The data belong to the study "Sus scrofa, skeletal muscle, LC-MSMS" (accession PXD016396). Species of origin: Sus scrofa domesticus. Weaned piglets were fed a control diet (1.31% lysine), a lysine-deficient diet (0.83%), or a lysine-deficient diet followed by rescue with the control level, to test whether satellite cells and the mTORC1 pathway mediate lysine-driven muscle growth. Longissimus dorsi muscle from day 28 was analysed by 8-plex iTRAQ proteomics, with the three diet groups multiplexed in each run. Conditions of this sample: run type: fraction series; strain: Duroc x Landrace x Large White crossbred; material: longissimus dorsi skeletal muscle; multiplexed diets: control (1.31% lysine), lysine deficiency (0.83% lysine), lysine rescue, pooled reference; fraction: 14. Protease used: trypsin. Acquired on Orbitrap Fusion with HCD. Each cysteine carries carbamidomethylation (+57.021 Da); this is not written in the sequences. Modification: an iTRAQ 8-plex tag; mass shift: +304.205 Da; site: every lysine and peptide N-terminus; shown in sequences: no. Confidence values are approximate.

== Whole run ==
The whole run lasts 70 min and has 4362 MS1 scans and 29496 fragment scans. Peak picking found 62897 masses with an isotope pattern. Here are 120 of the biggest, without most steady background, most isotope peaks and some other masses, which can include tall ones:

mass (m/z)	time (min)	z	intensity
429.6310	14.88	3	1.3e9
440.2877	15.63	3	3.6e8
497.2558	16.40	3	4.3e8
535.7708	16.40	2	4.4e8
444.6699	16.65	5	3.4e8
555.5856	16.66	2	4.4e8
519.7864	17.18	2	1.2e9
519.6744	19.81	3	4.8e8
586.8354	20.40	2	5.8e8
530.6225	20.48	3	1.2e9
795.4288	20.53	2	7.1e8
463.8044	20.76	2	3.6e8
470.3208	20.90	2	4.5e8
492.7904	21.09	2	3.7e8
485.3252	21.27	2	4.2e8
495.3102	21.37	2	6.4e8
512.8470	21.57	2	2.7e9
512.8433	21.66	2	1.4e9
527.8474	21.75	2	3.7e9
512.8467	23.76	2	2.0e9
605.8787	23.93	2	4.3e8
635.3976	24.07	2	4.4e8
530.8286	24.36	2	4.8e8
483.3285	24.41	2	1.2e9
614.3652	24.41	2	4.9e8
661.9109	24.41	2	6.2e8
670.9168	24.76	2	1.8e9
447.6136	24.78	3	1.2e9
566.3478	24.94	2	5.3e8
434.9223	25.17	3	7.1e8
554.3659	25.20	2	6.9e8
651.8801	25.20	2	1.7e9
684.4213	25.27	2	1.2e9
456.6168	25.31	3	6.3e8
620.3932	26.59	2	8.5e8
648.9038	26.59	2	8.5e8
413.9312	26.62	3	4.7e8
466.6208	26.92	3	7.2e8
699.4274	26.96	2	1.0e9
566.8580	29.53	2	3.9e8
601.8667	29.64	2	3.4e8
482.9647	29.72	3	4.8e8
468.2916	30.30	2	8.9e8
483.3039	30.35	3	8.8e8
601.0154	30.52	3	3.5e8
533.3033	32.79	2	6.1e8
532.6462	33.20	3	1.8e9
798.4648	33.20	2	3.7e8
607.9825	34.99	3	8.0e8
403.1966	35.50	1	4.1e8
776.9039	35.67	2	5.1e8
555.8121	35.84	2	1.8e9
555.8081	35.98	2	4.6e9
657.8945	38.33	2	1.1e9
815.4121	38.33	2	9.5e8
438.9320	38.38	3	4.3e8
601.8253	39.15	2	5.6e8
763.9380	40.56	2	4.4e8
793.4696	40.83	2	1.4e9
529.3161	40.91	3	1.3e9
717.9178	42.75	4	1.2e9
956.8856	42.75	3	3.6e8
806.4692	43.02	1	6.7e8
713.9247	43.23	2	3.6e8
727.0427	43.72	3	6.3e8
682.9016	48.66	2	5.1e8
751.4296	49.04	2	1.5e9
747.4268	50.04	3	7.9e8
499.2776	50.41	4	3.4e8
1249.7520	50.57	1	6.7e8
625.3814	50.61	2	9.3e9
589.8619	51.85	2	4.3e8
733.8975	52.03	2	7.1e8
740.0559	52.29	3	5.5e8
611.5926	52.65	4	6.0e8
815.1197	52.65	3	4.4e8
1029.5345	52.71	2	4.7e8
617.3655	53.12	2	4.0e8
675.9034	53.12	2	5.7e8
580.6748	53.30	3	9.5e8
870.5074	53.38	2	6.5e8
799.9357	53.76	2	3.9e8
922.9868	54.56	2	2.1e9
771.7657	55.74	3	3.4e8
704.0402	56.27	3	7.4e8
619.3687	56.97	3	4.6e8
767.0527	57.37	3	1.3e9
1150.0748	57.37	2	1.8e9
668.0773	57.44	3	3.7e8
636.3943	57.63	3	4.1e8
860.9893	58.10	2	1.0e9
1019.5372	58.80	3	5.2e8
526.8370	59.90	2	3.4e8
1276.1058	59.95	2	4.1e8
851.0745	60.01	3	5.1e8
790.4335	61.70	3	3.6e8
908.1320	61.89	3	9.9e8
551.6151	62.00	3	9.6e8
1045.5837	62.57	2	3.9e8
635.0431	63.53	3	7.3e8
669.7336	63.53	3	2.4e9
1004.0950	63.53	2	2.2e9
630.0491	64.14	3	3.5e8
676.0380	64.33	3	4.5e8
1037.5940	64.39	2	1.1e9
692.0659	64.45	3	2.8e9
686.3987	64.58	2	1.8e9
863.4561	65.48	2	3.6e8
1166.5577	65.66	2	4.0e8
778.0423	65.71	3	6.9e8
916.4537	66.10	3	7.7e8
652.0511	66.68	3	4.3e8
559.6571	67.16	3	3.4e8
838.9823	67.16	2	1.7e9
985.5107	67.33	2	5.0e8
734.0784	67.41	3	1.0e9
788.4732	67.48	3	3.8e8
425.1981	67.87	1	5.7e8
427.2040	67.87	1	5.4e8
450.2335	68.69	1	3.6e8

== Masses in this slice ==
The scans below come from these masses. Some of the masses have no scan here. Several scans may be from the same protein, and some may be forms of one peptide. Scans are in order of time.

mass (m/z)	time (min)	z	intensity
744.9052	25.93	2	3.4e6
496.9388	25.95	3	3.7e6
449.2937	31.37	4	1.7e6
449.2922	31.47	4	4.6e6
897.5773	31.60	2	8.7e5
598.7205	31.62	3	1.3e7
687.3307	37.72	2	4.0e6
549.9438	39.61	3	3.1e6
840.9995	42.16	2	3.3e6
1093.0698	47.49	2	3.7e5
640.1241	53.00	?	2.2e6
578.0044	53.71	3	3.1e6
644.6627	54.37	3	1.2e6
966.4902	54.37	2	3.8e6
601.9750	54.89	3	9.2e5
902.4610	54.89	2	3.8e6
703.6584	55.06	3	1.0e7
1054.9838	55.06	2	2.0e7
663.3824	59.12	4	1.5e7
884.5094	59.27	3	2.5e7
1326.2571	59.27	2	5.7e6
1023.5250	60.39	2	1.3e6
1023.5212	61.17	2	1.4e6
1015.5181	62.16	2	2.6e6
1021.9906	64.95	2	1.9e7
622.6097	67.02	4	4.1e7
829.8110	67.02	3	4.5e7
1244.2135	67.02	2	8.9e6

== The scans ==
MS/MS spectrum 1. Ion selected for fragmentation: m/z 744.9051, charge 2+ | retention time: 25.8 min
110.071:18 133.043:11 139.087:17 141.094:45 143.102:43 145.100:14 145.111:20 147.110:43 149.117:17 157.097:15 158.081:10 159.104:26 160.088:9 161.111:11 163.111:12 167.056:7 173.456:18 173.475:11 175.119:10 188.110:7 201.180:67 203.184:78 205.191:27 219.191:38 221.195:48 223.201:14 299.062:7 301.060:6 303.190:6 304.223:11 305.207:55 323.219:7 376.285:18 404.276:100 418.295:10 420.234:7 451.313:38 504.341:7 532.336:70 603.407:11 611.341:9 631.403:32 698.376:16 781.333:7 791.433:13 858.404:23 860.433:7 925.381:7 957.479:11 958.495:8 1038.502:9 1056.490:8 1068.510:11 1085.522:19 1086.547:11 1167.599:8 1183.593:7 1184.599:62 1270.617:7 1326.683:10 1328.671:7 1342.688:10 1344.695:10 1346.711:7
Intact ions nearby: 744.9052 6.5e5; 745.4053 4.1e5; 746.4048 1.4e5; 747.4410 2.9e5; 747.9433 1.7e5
Peaks accounted for: {"b1": 404.276, "b2": 532.336, "y1": 451.313, "b3": 631.403, "y4": 858.404, "y6": 1085.522, "a1": 376.285, "y3": 698.376, "b4": 791.433, "y5": 957.479, "a3": 603.407, "y6-NH3": 1068.510, "imm(C(cam))": 133.043, "b6": 1038.502, "y2": 611.341, "a2": 504.341}
Peptide matches:
- VQVCSCK (confident)

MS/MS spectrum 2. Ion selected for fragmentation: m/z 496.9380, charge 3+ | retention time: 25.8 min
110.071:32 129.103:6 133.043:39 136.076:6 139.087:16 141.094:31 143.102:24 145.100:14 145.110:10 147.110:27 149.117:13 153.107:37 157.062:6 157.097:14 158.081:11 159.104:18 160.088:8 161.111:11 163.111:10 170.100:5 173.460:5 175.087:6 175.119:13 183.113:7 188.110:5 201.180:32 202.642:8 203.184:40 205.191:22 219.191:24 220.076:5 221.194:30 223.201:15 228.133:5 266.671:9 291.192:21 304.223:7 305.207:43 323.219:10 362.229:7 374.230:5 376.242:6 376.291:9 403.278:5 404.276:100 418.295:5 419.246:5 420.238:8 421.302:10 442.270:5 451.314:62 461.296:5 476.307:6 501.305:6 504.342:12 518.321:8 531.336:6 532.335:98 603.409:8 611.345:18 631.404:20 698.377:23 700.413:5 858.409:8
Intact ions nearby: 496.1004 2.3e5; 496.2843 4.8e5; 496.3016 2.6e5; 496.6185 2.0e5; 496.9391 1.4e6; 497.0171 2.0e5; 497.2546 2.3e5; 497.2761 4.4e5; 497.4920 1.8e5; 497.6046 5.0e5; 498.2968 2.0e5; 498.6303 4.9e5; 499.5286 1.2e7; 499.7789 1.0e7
The same neutral mass as scan 1, in a different charge state and at about the same time. The peaks in common include that scan's b1, b2, b3, y1, y2, y3 and y4.
Peaks accounted for: {"b1": 404.276, "b2": 532.335, "y1": 451.314, "imm(C(cam))": 133.043, "y3": 698.377, "b3": 631.404, "y2": 611.345, "a2": 504.342, "y4": 858.409, "a3": 603.409}
Peptide matches:
- VQVCSCK (confident)

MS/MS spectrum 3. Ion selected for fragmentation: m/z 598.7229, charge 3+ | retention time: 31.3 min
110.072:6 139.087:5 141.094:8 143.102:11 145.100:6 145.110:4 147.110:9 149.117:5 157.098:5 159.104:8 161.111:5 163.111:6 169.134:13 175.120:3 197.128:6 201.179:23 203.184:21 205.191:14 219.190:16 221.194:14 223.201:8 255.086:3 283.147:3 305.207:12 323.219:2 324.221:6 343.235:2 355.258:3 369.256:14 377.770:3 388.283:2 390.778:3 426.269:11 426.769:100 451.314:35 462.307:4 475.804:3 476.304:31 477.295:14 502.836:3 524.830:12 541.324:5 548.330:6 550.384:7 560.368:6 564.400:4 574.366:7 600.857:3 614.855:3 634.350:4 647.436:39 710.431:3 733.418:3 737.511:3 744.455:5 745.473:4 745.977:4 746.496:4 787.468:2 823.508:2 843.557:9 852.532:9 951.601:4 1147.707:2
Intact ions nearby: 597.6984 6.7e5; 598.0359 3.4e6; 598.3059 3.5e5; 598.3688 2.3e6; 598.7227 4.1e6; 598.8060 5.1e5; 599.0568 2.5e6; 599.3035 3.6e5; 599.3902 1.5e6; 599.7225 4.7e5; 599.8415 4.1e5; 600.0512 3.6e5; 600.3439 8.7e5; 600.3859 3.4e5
Peaks accounted for: {"b2 2+": 426.769, "y3": 647.436, "y1": 451.314, "b3 2+": 476.304, "b1 2+": 369.256, "VP-CO internal": 169.134, "b4 2+": 524.830, "whole tag": 305.207, "b2": 852.532, "y5": 843.557, "y2": 550.384, "b5 2+": 574.366, "y3 2+": 324.221, "VP internal": 197.128, "b3": 951.601, "y4": 746.496, "b1": 737.511, "b5": 1147.707}
Peptide matches:
- KDVPVPVK (confident)

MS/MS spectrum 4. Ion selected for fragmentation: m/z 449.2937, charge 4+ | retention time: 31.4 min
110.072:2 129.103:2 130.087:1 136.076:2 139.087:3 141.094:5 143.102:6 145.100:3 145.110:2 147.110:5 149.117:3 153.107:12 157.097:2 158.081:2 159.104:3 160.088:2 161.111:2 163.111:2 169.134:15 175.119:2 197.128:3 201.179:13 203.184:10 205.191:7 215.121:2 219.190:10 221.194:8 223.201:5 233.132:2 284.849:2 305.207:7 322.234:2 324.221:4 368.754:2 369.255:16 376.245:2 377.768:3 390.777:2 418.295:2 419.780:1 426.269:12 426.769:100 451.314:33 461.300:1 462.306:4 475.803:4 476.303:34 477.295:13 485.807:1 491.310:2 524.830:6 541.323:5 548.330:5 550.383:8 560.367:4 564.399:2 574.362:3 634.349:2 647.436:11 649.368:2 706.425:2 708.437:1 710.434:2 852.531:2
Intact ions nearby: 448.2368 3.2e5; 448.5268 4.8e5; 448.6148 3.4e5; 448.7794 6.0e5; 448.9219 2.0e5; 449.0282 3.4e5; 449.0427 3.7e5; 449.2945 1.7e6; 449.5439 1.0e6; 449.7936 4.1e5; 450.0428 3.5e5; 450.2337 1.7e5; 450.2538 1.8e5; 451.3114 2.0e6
The same neutral mass as scan 3, at another charge and at about the same time. The peaks in common include scan 3's b2 2+, b3 2+, b4 2+, b5 2+, y1, y2, y3 and y3 2+.
Peaks accounted for: {"b2 2+": 426.769, "b3 2+": 476.303, "y1": 451.314, "b1 2+": 369.255, "VP-CO internal": 169.134, "y3": 647.436, "y2": 550.383, "whole tag": 305.207, "b4 2+": 524.830, "y3 2+": 324.221, "b5 2+": 574.362, "VP internal": 197.128, "b2": 852.531}
Peptide matches:
- KDVPVPVK (confident)

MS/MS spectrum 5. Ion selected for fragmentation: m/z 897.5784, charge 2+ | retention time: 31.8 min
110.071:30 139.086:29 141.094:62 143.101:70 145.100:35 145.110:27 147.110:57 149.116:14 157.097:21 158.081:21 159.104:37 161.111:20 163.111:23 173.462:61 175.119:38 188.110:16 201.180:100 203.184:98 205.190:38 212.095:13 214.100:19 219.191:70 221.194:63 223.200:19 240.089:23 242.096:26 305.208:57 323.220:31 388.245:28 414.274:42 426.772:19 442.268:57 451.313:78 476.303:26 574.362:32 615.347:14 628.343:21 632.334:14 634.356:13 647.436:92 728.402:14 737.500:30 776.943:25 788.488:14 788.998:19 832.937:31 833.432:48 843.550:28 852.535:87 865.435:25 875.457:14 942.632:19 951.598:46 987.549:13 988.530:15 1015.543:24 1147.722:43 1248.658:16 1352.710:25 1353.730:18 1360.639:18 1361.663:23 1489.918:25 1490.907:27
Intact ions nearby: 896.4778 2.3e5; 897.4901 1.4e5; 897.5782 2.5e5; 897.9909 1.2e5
Same neutral mass as scan 4, in a different charge state and at about the same time. The peaks in common include scan 4's b2, b5 2+, y1 and y3.
Peaks accounted for: {"y3": 647.436, "b2": 852.535, "y1": 451.313, "whole tag": 305.208, "b3": 951.598, "b5": 1147.722, "b5 2+": 574.362, "b1": 737.500, "y5": 843.550, "y6": 942.632}
Peptide matches:
- KDVPVPVK (fairly confident)

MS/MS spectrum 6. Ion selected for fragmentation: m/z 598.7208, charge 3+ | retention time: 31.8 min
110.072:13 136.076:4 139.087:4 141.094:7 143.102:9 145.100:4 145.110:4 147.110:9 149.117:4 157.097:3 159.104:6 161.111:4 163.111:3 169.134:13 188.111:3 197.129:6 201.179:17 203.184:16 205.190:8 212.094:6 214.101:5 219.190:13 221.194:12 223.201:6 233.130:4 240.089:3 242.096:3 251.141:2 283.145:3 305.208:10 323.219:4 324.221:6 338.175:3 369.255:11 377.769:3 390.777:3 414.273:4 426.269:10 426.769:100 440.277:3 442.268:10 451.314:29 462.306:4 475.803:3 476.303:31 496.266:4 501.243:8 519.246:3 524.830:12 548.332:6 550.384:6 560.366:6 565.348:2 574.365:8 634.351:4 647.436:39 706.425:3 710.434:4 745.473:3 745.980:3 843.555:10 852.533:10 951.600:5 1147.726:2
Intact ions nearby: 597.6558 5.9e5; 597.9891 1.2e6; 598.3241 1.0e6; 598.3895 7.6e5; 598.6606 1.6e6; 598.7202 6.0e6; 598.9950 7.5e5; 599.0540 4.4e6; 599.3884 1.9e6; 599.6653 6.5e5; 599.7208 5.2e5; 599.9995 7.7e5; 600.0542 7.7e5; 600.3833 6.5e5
Same neutral mass as scan 5, in a different charge state and at about the same time. The peaks in common include scan 5's b2, b3, b5, b5 2+, y1, y3 and y5.
Peaks accounted for: {"b2 2+": 426.769, "y3": 647.436, "b3 2+": 476.303, "y1": 451.314, "VP-CO internal": 169.134, "b4 2+": 524.830, "b1 2+": 369.255, "whole tag": 305.208, "y5": 843.555, "b2": 852.533, "b5 2+": 574.365, "y2": 550.384, "y3 2+": 324.221, "VP internal": 197.129, "b3": 951.600, "b5": 1147.726}
Peptide matches:
- KDVPVPVK (confident)

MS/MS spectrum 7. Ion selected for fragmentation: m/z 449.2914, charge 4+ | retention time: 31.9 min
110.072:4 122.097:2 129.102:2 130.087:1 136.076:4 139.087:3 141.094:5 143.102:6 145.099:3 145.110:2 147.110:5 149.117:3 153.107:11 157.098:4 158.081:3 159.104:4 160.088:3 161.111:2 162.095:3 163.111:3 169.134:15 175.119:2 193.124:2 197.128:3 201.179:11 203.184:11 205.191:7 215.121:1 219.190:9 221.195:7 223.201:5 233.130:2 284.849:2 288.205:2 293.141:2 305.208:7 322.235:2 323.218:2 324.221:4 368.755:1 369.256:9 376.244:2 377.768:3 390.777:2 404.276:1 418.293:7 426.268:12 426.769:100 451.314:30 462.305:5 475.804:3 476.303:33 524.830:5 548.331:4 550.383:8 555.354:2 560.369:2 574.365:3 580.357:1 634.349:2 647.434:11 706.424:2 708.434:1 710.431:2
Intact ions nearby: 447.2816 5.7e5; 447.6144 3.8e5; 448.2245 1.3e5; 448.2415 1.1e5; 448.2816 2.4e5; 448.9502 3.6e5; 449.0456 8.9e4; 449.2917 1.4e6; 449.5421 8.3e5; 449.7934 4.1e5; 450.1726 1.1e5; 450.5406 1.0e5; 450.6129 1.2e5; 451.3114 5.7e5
The same neutral mass as scan 6, in a different charge state and at about the same time. Shared peaks include that scan's b2 2+, b3 2+, b4 2+, b5 2+, y1, y2, y3 and y3 2+.
Peaks accounted for: {"b2 2+": 426.769, "b3 2+": 476.303, "y1": 451.314, "VP-CO internal": 169.134, "y3": 647.434, "b1 2+": 369.256, "y2": 550.383, "whole tag": 305.208, "b4 2+": 524.830, "y3 2+": 324.221, "VP internal": 197.128, "b5 2+": 574.365}
Peptide matches:
- KDVPVPVK (confident)

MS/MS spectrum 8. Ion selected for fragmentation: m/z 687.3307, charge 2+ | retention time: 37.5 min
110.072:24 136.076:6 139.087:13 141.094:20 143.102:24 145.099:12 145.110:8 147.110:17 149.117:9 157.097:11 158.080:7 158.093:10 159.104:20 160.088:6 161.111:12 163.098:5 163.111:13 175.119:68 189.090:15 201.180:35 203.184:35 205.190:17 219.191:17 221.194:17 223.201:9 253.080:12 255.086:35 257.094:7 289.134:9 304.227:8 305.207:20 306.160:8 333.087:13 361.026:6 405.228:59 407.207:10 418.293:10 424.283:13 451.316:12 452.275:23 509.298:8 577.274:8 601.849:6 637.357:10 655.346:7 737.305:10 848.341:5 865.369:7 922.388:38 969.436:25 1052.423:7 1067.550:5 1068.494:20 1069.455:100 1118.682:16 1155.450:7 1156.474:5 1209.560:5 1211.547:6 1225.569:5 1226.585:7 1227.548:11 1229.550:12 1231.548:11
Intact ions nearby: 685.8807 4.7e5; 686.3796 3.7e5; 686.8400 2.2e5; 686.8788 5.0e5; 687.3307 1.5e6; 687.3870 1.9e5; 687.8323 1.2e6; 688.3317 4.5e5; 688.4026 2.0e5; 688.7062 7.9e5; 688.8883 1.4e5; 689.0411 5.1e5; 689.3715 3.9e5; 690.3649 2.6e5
Peaks accounted for: {"y1": 175.119, "y3": 405.228, "y8": 922.388, "b6": 969.436, "b1": 452.275, "b7": 1068.494, "CGD internal": 333.087, "a1": 424.283, "b3": 637.357, "y1-NH3": 158.093, "y6": 737.305, "y2-NH3": 289.134, "y2": 306.160, "y5": 577.274, "b2": 509.298, "y7": 865.369, "y7-NH3": 848.341}
Peptide matches:
- FGQCGDVMR (confident)

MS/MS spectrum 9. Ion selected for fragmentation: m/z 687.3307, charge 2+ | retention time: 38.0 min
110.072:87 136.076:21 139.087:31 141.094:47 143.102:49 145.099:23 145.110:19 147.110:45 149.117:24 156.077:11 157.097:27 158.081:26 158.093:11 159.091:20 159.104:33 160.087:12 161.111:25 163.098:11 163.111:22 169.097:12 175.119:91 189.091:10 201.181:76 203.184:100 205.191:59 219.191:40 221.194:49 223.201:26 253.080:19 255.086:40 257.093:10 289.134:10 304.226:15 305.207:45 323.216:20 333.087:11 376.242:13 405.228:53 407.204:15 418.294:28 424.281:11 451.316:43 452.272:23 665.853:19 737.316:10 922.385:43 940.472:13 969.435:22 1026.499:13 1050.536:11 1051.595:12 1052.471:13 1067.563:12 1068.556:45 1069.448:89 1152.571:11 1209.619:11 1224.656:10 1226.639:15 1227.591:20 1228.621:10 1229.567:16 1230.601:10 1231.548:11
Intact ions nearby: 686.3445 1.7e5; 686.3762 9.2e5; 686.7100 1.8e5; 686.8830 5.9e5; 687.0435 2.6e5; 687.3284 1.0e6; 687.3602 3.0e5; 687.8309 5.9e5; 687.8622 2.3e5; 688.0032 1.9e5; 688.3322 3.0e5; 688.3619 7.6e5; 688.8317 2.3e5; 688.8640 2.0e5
The same precursor as scan 8 and at about the same time. The peaks in common include scan 8's b6, y1, y3, y6 and y8.
Peaks accounted for: {"y1": 175.119, "y3": 405.228, "y8": 922.385, "b6": 969.435, "y1-NH3": 158.093, "a1": 424.281, "y2-NH3": 289.134, "y6": 737.316}
Peptide matches:
- FGQCGDVMR (tentative)

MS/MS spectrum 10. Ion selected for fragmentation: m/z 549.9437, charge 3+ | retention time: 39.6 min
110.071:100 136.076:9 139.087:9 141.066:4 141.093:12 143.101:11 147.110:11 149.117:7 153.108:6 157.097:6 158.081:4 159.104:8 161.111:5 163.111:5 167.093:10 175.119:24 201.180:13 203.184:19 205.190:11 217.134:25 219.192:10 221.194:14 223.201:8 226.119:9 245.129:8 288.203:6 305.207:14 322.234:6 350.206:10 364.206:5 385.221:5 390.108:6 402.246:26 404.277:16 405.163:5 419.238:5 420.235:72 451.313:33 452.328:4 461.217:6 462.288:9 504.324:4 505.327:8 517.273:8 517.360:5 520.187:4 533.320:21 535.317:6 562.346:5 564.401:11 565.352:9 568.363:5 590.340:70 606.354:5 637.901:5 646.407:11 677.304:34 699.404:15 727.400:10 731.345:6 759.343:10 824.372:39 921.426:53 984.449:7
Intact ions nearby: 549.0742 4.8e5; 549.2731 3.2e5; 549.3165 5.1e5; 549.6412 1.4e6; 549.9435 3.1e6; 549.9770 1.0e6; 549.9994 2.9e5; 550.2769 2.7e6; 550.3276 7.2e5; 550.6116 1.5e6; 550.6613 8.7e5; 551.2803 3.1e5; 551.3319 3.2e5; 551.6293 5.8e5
Peaks accounted for: {"imm(H)": 110.071, "b1": 420.235, "b3": 590.340, "y7": 921.426, "y6": 824.372, "y5": 677.304, "y3": 402.246, "PF-CO internal": 217.134, "y1": 175.119, "b2": 533.320, "b4": 727.400, "y4": 517.273, "PF internal": 245.129, "a2": 505.327, "CDN internal": 390.108, "y2": 288.203, "y7 2+": 461.217, "y3-NH3": 385.221, "a3": 562.346, "b4 2+": 364.206, "PFCD internal": 520.187}
Peptide matches:
- DLGHPFCDNLR (confident)

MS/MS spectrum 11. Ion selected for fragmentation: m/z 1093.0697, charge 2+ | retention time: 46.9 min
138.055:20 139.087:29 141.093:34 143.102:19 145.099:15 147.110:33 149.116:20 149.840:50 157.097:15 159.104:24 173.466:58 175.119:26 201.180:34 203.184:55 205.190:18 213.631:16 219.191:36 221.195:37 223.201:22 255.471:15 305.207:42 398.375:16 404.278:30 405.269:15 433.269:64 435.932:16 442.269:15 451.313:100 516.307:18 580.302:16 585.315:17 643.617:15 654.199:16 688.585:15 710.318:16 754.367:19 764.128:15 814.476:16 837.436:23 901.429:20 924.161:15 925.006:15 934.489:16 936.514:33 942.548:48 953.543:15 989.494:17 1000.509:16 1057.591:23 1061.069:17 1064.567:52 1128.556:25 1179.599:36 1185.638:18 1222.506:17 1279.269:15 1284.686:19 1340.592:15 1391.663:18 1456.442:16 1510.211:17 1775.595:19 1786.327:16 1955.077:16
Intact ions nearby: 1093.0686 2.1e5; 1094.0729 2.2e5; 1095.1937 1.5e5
Peaks accounted for: {"y1": 451.313, "b1": 433.269, "b7-CH4SO": 1064.567, "y6": 942.548, "b7": 1128.556, "y7": 1057.591, "b5-CH4SO": 837.436, "b5": 901.429, "b4": 754.367, "y9": 1284.686, "y8": 1185.638, "b2-CH4SO": 516.307, "precursor-CH4SO 2+": 1061.069, "b2": 580.302, "b6": 1000.509, "a1": 405.269}
Peptide matches:
- QM[Oxidation]SSFVQN[Deamidated]GSTFVK (confident)

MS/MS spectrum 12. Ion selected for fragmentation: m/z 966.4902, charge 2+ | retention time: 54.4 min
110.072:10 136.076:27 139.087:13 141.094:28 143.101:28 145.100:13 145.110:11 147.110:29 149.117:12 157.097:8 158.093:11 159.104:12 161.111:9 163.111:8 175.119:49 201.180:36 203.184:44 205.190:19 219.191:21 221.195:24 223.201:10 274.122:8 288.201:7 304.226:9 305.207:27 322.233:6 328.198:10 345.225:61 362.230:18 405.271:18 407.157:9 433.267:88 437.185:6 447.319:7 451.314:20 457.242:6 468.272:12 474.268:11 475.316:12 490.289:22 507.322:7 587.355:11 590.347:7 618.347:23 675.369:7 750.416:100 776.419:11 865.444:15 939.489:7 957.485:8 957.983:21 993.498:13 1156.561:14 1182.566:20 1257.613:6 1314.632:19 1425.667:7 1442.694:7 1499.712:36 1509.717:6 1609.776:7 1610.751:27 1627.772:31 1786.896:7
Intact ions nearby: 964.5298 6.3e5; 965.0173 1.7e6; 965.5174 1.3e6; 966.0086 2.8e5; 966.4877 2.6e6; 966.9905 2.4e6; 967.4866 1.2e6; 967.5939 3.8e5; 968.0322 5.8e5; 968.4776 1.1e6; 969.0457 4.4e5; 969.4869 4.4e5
Peaks accounted for: {"y6": 750.416, "b1": 433.267, "y3": 345.225, "y1": 175.119, "y13": 1499.712, "b12-NH3": 1627.772, "imm(Y)": 136.076, "b3": 618.347, "b2": 490.289, "precursor-NH3 2+": 957.983, "b8": 1182.566, "y11": 1314.632, "a1": 405.271, "y7": 865.444, "y9": 1156.561, "y8": 993.498, "y4": 474.268, "b5": 776.419, "y5": 587.355, "y1-NH3": 158.093, "y3-NH3": 328.198, "YQD internal": 407.157, "precursor-H2O 2+": 957.485, "b4": 675.369, "b6": 939.489, "y12": 1442.694, "a3": 590.347, "y2": 288.201, "y12-NH3": 1425.667, "y10": 1257.613, "y4-NH3": 457.242}
Peptide matches:
- QGQGTYQDYLEGLR (confident)

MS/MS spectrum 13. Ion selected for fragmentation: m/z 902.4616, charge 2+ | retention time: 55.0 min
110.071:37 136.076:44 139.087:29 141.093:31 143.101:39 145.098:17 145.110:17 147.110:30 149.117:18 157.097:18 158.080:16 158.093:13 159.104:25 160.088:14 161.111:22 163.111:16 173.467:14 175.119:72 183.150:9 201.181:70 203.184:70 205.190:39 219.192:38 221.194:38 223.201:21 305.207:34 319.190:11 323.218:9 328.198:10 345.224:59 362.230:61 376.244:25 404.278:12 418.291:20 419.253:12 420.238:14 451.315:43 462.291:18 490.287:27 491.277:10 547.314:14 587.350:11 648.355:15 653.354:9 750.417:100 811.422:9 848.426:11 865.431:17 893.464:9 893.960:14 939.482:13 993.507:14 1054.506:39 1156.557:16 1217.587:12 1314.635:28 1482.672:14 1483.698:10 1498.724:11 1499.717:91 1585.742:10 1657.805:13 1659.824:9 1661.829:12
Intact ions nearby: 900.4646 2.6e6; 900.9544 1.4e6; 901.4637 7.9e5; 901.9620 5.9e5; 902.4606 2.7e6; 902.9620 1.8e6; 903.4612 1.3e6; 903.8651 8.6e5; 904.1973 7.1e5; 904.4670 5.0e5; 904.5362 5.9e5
Compared with scan 12, this peptide measures about 128.06 Da lighter. Shared peaks include scan 12's y1, y3, y5, y6, y7, y8, y9 and y11. Moved by the same mass: that scan's b2 to 362.230 (b1 here), b3 to 490.287 (b2 here), b4 to 547.314 (b3 here), b5 to 648.355 (b4 here), b6 to 811.422 (b5 here).
Peaks accounted for: {"y6": 750.417, "b11-NH3": 1499.717, "y1": 175.119, "b1": 362.230, "y3": 345.224, "imm(Y)": 136.076, "b7": 1054.506, "y11": 1314.635, "b2": 490.287, "a2": 462.291, "y7": 865.431, "y9": 1156.557, "b4": 648.355, "precursor-NH3 2+": 893.960, "b3": 547.314, "y8": 993.507, "b6": 939.482, "y1-NH3": 158.093, "b8": 1217.587, "b11-H2O": 1498.724, "y5": 587.350, "y7-NH3": 848.426, "y3-NH3": 328.198, "precursor-H2O 2+": 893.464, "b5": 811.422}
Peptide matches:
- GQGTYQDYLEGLR (confident)

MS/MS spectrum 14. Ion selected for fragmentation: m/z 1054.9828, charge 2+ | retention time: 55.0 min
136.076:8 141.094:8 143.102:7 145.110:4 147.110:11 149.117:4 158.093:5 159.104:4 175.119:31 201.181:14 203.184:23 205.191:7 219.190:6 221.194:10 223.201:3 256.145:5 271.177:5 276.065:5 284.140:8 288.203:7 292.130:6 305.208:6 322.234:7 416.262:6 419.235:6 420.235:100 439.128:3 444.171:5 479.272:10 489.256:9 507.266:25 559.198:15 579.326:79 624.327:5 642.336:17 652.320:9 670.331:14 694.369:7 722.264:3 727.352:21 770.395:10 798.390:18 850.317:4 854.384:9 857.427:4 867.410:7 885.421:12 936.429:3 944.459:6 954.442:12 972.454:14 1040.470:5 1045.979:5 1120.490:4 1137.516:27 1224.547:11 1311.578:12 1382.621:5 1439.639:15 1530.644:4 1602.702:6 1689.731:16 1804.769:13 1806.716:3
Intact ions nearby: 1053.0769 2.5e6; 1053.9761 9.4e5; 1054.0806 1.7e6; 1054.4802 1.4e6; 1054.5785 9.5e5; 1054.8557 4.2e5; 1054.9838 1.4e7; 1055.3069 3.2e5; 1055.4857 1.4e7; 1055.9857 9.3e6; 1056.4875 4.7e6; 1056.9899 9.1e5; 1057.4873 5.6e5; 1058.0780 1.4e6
Peaks accounted for: {"b1": 420.235, "y4": 579.326, "y1": 175.119, "y8": 1137.516, "b2": 507.266, "b4": 727.352, "b5": 798.390, "a3": 642.336, "y14": 1689.731, "PWCD internal": 559.198, "y12": 1439.639, "b7": 972.454, "b3": 670.331, "y10": 1311.578, "b7-H2O": 954.442, "b6": 885.421, "y9": 1224.547, "a2": 479.272, "a5": 770.395, "b2-H2O": 489.256, "b3-H2O": 652.320, "y6": 854.384, "PW internal": 284.140, "imm(Y)": 136.076, "b6-H2O": 867.410, "y2": 288.203, "YQ internal": 292.130, "y13": 1602.702, "a7": 944.459, "y3": 416.262, "y1-NH3": 158.093, "y2-NH3": 271.177, "y7": 1040.470, "PW-CO internal": 256.145, "PWC internal": 444.171, "y11": 1382.621, "precursor-H2O 2+": 1045.979, "CD internal": 276.065, "y8-NH3": 1120.490, "PWCDYQ internal": 850.317, "a6": 857.427, "b11": 1530.644, "CDY internal": 439.128, "PWCDY internal": 722.264}
Peptide matches:
- DSYGASSPWCDYQLR (confident)

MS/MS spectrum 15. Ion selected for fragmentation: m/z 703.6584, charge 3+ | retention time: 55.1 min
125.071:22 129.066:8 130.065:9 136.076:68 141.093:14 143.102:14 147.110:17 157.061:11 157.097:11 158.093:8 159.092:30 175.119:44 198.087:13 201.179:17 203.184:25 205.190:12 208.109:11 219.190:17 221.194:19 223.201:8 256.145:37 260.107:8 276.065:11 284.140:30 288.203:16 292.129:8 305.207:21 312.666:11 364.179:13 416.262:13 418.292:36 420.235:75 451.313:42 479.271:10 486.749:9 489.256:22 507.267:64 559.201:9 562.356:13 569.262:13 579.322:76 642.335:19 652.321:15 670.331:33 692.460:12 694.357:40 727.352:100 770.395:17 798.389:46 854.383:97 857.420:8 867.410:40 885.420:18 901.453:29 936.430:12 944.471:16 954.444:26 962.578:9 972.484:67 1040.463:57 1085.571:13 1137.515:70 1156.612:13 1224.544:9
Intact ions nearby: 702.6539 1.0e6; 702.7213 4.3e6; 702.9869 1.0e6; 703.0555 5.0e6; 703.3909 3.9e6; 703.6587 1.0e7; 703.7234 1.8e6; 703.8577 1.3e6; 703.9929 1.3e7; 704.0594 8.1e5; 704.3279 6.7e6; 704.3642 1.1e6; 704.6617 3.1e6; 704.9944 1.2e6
Same neutral mass as scan 14, in a different charge state and at about the same time. Recurring here: that scan's y1, y2, y3, y4, y6, y7, y8 and y9.
Peaks accounted for: {"b4": 727.352, "y6": 854.383, "y4": 579.322, "b1": 420.235, "y8": 1137.515, "imm(Y)": 136.076, "b2": 507.267, "y7": 1040.463, "b5": 798.389, "y1": 175.119, "y5": 694.357, "b6-H2O": 867.410, "PW-CO internal": 256.145, "b3": 670.331, "PW internal": 284.140, "imm(W)": 159.092, "b7-H2O": 954.444, "b2-H2O": 489.256, "a3": 642.335, "b6": 885.420, "a5": 770.395, "y2": 288.203, "b3-H2O": 652.321, "y8 2+": 569.262, "y3": 416.262, "CD internal": 276.065, "a2": 479.271, "PWCD internal": 559.201, "y9": 1224.544, "GA internal": 129.066, "YQ internal": 292.129, "y1-NH3": 158.093}
Peptide matches:
- DSYGASSPWCDYQLR (confident)

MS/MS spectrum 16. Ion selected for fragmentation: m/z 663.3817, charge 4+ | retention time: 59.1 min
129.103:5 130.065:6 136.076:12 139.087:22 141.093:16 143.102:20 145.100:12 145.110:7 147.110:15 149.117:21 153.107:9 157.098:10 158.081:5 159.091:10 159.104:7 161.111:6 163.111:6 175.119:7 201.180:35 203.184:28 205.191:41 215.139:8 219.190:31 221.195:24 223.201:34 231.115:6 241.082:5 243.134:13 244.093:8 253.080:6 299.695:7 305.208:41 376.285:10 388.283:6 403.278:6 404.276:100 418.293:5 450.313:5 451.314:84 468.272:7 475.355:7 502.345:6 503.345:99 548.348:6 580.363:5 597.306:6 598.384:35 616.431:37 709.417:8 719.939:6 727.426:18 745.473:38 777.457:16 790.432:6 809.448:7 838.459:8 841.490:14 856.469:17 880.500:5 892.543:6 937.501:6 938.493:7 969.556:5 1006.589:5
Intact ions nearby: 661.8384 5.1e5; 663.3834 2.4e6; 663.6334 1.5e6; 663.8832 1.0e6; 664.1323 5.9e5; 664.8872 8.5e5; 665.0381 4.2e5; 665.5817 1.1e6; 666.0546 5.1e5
Peaks accounted for: {"b1": 404.276, "b2": 503.345, "y1": 451.314, "b4": 745.473, "b3": 616.431, "y2": 598.384, "y3": 727.426, "y4": 856.469, "b8 2+": 777.457, "b9 2+": 841.490, "IE internal": 243.134, "a1": 376.285, "y3-H2O": 709.417, "y4-H2O": 838.459, "DQ internal": 244.093, "IE-CO internal": 215.139, "y2 2+": 299.695, "FNKD internal": 809.448, "a2": 475.355, "b5": 892.543, "b7 2+": 719.939, "NKDQ internal": 790.432, "y5": 969.556, "b6": 1006.589}
Peptide matches:
- VVIEFNKDQLEEFK (confident)

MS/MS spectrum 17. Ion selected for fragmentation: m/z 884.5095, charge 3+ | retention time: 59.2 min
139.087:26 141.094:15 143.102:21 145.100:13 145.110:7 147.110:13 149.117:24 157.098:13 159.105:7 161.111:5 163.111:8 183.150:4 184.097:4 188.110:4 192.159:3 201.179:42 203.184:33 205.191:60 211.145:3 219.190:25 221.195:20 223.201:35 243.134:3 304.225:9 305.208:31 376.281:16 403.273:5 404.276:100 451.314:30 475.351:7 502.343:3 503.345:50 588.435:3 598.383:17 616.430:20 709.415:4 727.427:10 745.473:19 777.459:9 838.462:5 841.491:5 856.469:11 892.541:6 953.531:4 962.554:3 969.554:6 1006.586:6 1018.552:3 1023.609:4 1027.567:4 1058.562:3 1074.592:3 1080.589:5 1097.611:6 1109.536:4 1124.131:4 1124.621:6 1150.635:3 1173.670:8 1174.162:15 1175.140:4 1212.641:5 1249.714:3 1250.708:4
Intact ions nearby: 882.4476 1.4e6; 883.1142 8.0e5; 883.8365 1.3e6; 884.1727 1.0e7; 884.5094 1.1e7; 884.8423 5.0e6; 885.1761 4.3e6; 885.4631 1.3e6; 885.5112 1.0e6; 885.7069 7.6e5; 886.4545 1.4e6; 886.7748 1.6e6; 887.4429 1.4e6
Peaks accounted for: {"b1": 404.276, "b2": 503.345, "y1": 451.314, "b3": 616.430, "b4": 745.473, "y2": 598.383, "a1": 376.281, "y4": 856.469, "y3": 727.427, "b8 2+": 777.459, "a2": 475.351, "b6": 1006.586, "y6": 1097.611, "y5": 969.554, "b5": 892.541, "y6-NH3": 1080.589, "y7": 1212.641, "b9 2+": 841.491, "y4-H2O": 838.462, "y3-H2O": 709.415, "y13 2+": 1124.131, "y10 2+": 953.531, "a3": 588.435, "b11 2+": 962.554, "b12-NH3 2+": 1018.552, "IE internal": 243.134, "y12 2+": 1074.592}
Peptide matches:
- VVIEFNKDQLEEFK isolated at M+1 (confident)

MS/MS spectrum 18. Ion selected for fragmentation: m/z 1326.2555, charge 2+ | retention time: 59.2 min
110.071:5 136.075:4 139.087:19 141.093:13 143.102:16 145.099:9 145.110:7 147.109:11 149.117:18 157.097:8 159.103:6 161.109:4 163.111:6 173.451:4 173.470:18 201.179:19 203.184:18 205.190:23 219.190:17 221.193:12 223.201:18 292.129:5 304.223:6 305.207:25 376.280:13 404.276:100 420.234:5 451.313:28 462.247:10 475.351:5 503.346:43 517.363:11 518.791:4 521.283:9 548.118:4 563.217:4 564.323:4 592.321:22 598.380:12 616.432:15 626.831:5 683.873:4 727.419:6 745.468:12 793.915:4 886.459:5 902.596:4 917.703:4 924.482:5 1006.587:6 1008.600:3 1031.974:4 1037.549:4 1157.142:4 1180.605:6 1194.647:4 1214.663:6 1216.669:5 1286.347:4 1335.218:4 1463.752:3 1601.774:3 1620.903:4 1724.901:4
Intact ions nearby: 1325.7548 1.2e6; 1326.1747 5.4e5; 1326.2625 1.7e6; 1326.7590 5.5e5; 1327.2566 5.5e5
Peaks accounted for: {"b1": 404.276, "b2": 503.346, "y1": 451.313, "whole tag": 305.207, "b3": 616.432, "a1": 376.280, "y2": 598.380, "b4": 745.468, "b6": 1006.587, "y3": 727.419, "a2": 475.351}
Peptide matches:
- VVIEFNKDQLEEFK isolated at M+1 (fairly confident)
- VVIEFNKDQ[Deamidated]LEEFK (doubtful)
Deamidation and a 13C precursor both add about 1 Da.

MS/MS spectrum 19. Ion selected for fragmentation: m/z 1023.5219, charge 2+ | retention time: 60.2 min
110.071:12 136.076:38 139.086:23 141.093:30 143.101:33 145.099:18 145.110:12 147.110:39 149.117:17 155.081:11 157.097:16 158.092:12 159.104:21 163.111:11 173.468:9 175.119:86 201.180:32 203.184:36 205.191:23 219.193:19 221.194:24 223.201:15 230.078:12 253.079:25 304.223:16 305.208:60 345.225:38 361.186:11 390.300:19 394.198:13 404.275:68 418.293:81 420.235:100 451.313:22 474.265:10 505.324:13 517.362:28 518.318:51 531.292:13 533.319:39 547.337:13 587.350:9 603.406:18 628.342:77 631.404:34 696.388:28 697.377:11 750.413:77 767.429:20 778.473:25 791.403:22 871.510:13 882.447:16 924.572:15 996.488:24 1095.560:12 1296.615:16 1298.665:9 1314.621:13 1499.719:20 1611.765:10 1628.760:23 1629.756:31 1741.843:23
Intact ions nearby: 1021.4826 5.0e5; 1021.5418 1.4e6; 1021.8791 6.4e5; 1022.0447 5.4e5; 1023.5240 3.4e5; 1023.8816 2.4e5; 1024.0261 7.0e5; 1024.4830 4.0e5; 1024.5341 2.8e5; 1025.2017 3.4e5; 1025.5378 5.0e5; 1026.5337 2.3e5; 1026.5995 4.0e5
Relative to scan 12, this peptide measures about 114.06 Da heavier. Shared peaks include that scan's y1, y3, y4, y5, y6, y11 and y13. Moved by the same mass: that scan's b1 to 547.337 (b2 here), b8 to 1296.615 (b9 here).
Peaks accounted for: {"y1": 175.119, "b1": 418.293, "y6": 750.413, "y3": 345.225, "imm(Y)": 136.076, "y14 M+1": 1629.756, "b13-NH3": 1741.843, "y14": 1628.760, "y13": 1499.719, "a1": 390.300, "b9": 1296.615, "b2": 547.337, "y11": 1314.621, "y1-NH3": 158.092, "y4": 474.265, "y5": 587.350}
Peptide matches:
- IQ[Deamidated]GQGTYQDYLEGLR (confident)

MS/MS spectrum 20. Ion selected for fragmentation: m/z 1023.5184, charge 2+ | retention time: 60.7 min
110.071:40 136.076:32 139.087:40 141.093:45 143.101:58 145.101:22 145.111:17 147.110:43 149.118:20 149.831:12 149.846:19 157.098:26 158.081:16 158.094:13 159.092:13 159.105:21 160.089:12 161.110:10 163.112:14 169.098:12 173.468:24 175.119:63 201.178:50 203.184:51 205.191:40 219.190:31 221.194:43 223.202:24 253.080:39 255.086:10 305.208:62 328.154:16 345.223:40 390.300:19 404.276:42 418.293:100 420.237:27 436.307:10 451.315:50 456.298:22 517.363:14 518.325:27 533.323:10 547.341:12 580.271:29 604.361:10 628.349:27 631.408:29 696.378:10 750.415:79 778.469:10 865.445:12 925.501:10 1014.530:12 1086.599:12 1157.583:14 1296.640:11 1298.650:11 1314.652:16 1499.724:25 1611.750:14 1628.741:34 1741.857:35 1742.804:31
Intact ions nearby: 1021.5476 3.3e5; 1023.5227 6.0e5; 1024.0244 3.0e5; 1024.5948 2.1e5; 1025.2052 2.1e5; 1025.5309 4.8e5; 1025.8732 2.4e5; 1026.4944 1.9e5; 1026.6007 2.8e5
Same precursor as scan 19. Shared peaks include scan 19's b1, b2, b9, y1, y3, y6, y13 and y14.
Peaks accounted for: {"b1": 418.293, "y6": 750.415, "y1": 175.119, "y3": 345.223, "y14": 1628.741, "imm(Y)": 136.076, "y13": 1499.724, "a1": 390.300, "y11": 1314.652, "y14-NH3": 1611.750, "y1-NH3": 158.094, "b2": 547.341, "y7": 865.445, "precursor-H2O 2+": 1014.530, "b9": 1296.640, "b3": 604.361}
Peptide matches:
- IQ[Deamidated]GQGTYQDYLEGLR (confident)

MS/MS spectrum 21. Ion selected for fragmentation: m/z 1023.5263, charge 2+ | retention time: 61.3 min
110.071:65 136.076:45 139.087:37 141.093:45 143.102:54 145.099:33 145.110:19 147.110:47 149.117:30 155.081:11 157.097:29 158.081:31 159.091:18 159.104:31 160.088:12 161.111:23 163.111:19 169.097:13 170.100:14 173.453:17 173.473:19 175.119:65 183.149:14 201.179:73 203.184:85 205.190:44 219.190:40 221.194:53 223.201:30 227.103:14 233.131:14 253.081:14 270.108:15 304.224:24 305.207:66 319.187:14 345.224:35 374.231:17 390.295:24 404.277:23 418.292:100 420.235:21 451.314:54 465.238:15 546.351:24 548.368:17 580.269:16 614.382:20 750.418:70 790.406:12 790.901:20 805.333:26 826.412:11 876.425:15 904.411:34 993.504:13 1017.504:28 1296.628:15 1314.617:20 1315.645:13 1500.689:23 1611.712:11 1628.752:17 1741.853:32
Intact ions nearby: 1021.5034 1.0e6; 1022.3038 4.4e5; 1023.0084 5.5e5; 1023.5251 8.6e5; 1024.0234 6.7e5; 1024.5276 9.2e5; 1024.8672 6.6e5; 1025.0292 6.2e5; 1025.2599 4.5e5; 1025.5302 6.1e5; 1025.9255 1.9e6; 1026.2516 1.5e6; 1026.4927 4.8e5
The same precursor as scan 19. A modification may sit on another residue here, which would move the fragments between the two sites. The peaks in common include scan 19's b1, b9, y1, y3, y6, y11 and y14.
Peaks accounted for: {"b1": 418.292, "y6": 750.418, "y1": 175.119, "imm(Y)": 136.076, "y3": 345.224, "b13-NH3": 1741.853, "b2": 546.351, "a1": 390.295, "y13": 1500.689, "y11": 1314.617, "y14": 1628.752, "b9": 1296.628, "y8": 993.504, "y14-NH3": 1611.712}
Peptide matches:
- IQGQ[Deamidated]GTYQDYLEGLR (fairly confident)

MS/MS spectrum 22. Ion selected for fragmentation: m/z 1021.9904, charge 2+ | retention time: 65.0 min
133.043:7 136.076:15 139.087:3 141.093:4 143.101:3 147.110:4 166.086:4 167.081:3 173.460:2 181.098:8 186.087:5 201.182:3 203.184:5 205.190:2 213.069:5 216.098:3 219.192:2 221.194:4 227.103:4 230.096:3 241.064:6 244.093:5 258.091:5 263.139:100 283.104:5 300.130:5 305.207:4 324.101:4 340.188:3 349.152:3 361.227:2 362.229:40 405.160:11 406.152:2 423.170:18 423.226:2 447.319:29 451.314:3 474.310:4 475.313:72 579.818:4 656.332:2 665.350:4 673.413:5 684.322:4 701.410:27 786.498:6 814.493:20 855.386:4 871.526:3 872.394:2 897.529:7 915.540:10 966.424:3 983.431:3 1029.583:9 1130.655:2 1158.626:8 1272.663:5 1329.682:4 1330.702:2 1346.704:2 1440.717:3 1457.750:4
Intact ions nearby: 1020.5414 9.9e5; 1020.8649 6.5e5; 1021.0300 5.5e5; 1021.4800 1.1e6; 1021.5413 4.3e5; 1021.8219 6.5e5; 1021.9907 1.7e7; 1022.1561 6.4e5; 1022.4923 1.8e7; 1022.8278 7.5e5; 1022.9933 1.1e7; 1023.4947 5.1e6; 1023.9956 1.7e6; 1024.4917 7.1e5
Peaks accounted for: {"y2": 263.139, "b2": 475.313, "b1": 362.229, "a2": 447.319, "b4": 701.410, "b5": 814.493, "y3": 423.170, "imm(Y)": 136.076, "y3-H2O": 405.160, "b6": 915.540, "b7": 1029.583, "b8": 1158.626, "imm(C(cam))": 133.043, "b6-H2O": 897.529, "a5": 786.498, "GQ internal": 186.087, "a4": 673.413, "b9": 1272.663, "CP internal": 258.091, "NGQ internal": 300.130, "NE internal": 244.093, "YC internal": 324.101, "y1": 166.086, "b11": 1457.750, "b10": 1329.682, "PE internal": 227.103, "CP-CO internal": 230.096, "TN internal": 216.098, "LPE internal": 340.188, "GQY internal": 349.152, "b11-NH3": 1440.717}
Peptide matches:
- GLPELTNENGQYCPF (confident)

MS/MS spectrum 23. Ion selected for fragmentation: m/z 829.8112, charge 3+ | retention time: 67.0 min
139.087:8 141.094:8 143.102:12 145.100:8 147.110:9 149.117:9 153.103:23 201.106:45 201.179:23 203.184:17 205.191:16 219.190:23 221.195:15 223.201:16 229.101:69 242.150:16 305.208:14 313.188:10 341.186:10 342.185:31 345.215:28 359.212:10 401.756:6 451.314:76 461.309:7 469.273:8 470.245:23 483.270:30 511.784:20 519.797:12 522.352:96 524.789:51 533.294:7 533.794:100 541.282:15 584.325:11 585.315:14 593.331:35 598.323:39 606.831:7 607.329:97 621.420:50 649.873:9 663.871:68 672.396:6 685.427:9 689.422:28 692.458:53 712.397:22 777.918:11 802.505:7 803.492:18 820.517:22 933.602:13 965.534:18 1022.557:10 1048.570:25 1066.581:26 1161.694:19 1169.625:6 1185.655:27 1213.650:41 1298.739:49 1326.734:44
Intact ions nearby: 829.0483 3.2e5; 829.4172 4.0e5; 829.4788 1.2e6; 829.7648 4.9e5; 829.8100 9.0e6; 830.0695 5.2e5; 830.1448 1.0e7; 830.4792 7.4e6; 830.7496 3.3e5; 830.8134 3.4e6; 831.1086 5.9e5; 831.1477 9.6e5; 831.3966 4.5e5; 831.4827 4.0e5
Peaks accounted for: {"b6 2+": 533.794, "b7 2+": 607.329, "y2": 522.352, "y1": 451.314, "PM internal": 229.101, "b8 2+": 663.871, "y4": 692.458, "b6-H2O 2+": 524.789, "y3": 621.420, "a8": 1298.739, "PM-CO internal": 201.106, "b8": 1326.734, "b7": 1213.650, "b7-H2O 2+": 598.323, "LPM internal": 342.185, "b5 2+": 483.270, "b3 2+": 345.215, "b3": 689.422, "a7": 1185.655, "b6": 1066.581, "b6-H2O": 1048.570, "PMLQ internal": 470.245, "y5": 820.517, "b9 2+": 712.397, "y8": 1161.694, "b5": 965.534, "y5-NH3": 803.492, "LQ internal": 242.150, "PMLQA internal": 541.282, "y6": 933.602, "b10 2+": 777.918, "LQA internal": 313.188, "b1": 461.309, "b3-NH3": 672.396}
Peptide matches:
- RIDFETFLPMLQAVAK (confident)

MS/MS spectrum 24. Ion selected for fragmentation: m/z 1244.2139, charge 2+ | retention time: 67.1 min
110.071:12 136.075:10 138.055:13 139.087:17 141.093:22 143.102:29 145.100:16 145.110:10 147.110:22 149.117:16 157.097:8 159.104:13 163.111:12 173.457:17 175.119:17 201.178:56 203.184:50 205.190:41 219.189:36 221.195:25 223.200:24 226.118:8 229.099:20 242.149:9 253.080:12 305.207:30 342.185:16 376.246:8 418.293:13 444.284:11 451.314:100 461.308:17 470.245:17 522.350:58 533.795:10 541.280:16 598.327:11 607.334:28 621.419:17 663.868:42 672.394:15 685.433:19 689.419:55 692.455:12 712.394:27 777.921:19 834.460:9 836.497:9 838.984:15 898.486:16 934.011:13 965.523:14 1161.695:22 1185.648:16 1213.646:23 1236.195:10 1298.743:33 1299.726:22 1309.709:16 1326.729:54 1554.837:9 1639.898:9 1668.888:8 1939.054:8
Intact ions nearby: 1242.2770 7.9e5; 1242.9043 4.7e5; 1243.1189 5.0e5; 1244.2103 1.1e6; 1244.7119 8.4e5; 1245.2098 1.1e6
The same neutral mass as scan 23, in a different charge state and at about the same time. Shared peaks include scan 23's b8 2+, b9 2+, b10 2+, y1, y2, y3, y4 and y8.
Peaks accounted for: {"y1": 451.314, "y2": 522.350, "b3": 689.419, "b8": 1326.729, "b8 2+": 663.868, "b9 2+": 712.394, "b7": 1213.646, "y8": 1161.695, "PM internal": 229.099, "b10 2+": 777.921, "y3": 621.419, "b1": 461.308, "a7": 1185.648, "LPM internal": 342.185, "PMLQA internal": 541.280, "b8-NH3": 1309.709, "b12 2+": 898.486, "b3-NH3": 672.394, "b5": 965.523, "b13 2+": 934.011, "y4": 692.455, "b10": 1554.837, "b4": 836.497, "LQ internal": 242.149, "b11 2+": 834.460}
Peptide matches:
- RIDFETFLPMLQAVAK (confident)

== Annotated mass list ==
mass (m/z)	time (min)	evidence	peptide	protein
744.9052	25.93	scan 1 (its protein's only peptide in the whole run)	VQVCSCK	CDH13 (rests on one peptide)
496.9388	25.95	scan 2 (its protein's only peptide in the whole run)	VQVCSCK	CDH13 (rests on one peptide)
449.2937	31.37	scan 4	KDVPVPVK	MYL6B
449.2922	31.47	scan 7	KDVPVPVK	MYL6B
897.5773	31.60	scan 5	KDVPVPVK	MYL6B
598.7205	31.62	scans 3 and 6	KDVPVPVK	MYL6B
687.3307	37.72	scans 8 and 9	FGQCGDVMR	MYL6B
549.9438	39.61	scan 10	DLGHPFCDNLR	Glycogen debranching enzyme (A0A8D0QTU1)
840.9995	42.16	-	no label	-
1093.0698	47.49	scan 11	QM[Oxidation]SSFVQN[Deamidated]GSTFVK	Glycogen debranching enzyme (A0A8D0QTU1)
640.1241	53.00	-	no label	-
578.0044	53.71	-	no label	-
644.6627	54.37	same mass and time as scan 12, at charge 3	QGQGTYQDYLEGLR	MYL6B
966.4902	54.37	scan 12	QGQGTYQDYLEGLR	MYL6B
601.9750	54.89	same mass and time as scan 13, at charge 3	GQGTYQDYLEGLR	MYL6B
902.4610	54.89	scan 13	GQGTYQDYLEGLR	MYL6B
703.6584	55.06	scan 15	DSYGASSPWCDYQLR	Glycogen debranching enzyme (A0A8D0QTU1)
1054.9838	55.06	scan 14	DSYGASSPWCDYQLR	Glycogen debranching enzyme (A0A8D0QTU1)
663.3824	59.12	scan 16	VVIEFNKDQLEEFK	MYL6B
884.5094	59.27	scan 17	VVIEFNKDQLEEFK isolated at M+1	MYL6B
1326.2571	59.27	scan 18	VVIEFNKDQLEEFK isolated at M+1	MYL6B
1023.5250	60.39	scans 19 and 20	IQ[Deamidated]GQGTYQDYLEGLR	MYL6B
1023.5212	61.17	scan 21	IQGQ[Deamidated]GTYQDYLEGLR	MYL6B
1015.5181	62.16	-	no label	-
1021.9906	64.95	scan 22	GLPELTNENGQYCPF	Glycogen debranching enzyme (A0A8D0QTU1)
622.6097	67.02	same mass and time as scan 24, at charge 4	RIDFETFLPMLQAVAK	MYL6B
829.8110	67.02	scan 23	RIDFETFLPMLQAVAK	MYL6B
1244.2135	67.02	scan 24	RIDFETFLPMLQAVAK	MYL6B

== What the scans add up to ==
- Scans 3, 4, 5, 6, 7, 8, 12, 13, 16, 17, 18, 19, 20, 21, 23 and 24: 7 peptides of Myosin light chain 6B (MYL6B, A0A8D0SAV9). These scans cover residues 5-12, 73-86, 102-110 and 137-167 of its 255 residues. Scan 9 may belong here too.
- Scans 10, 11, 14, 15 and 22: 4 peptides of Glycogen debranching enzyme (A0A8D0QTU1). These scans cover residues 959-969, 1033-1046, 1372-1386 and 1507-1521 of its 1540 residues.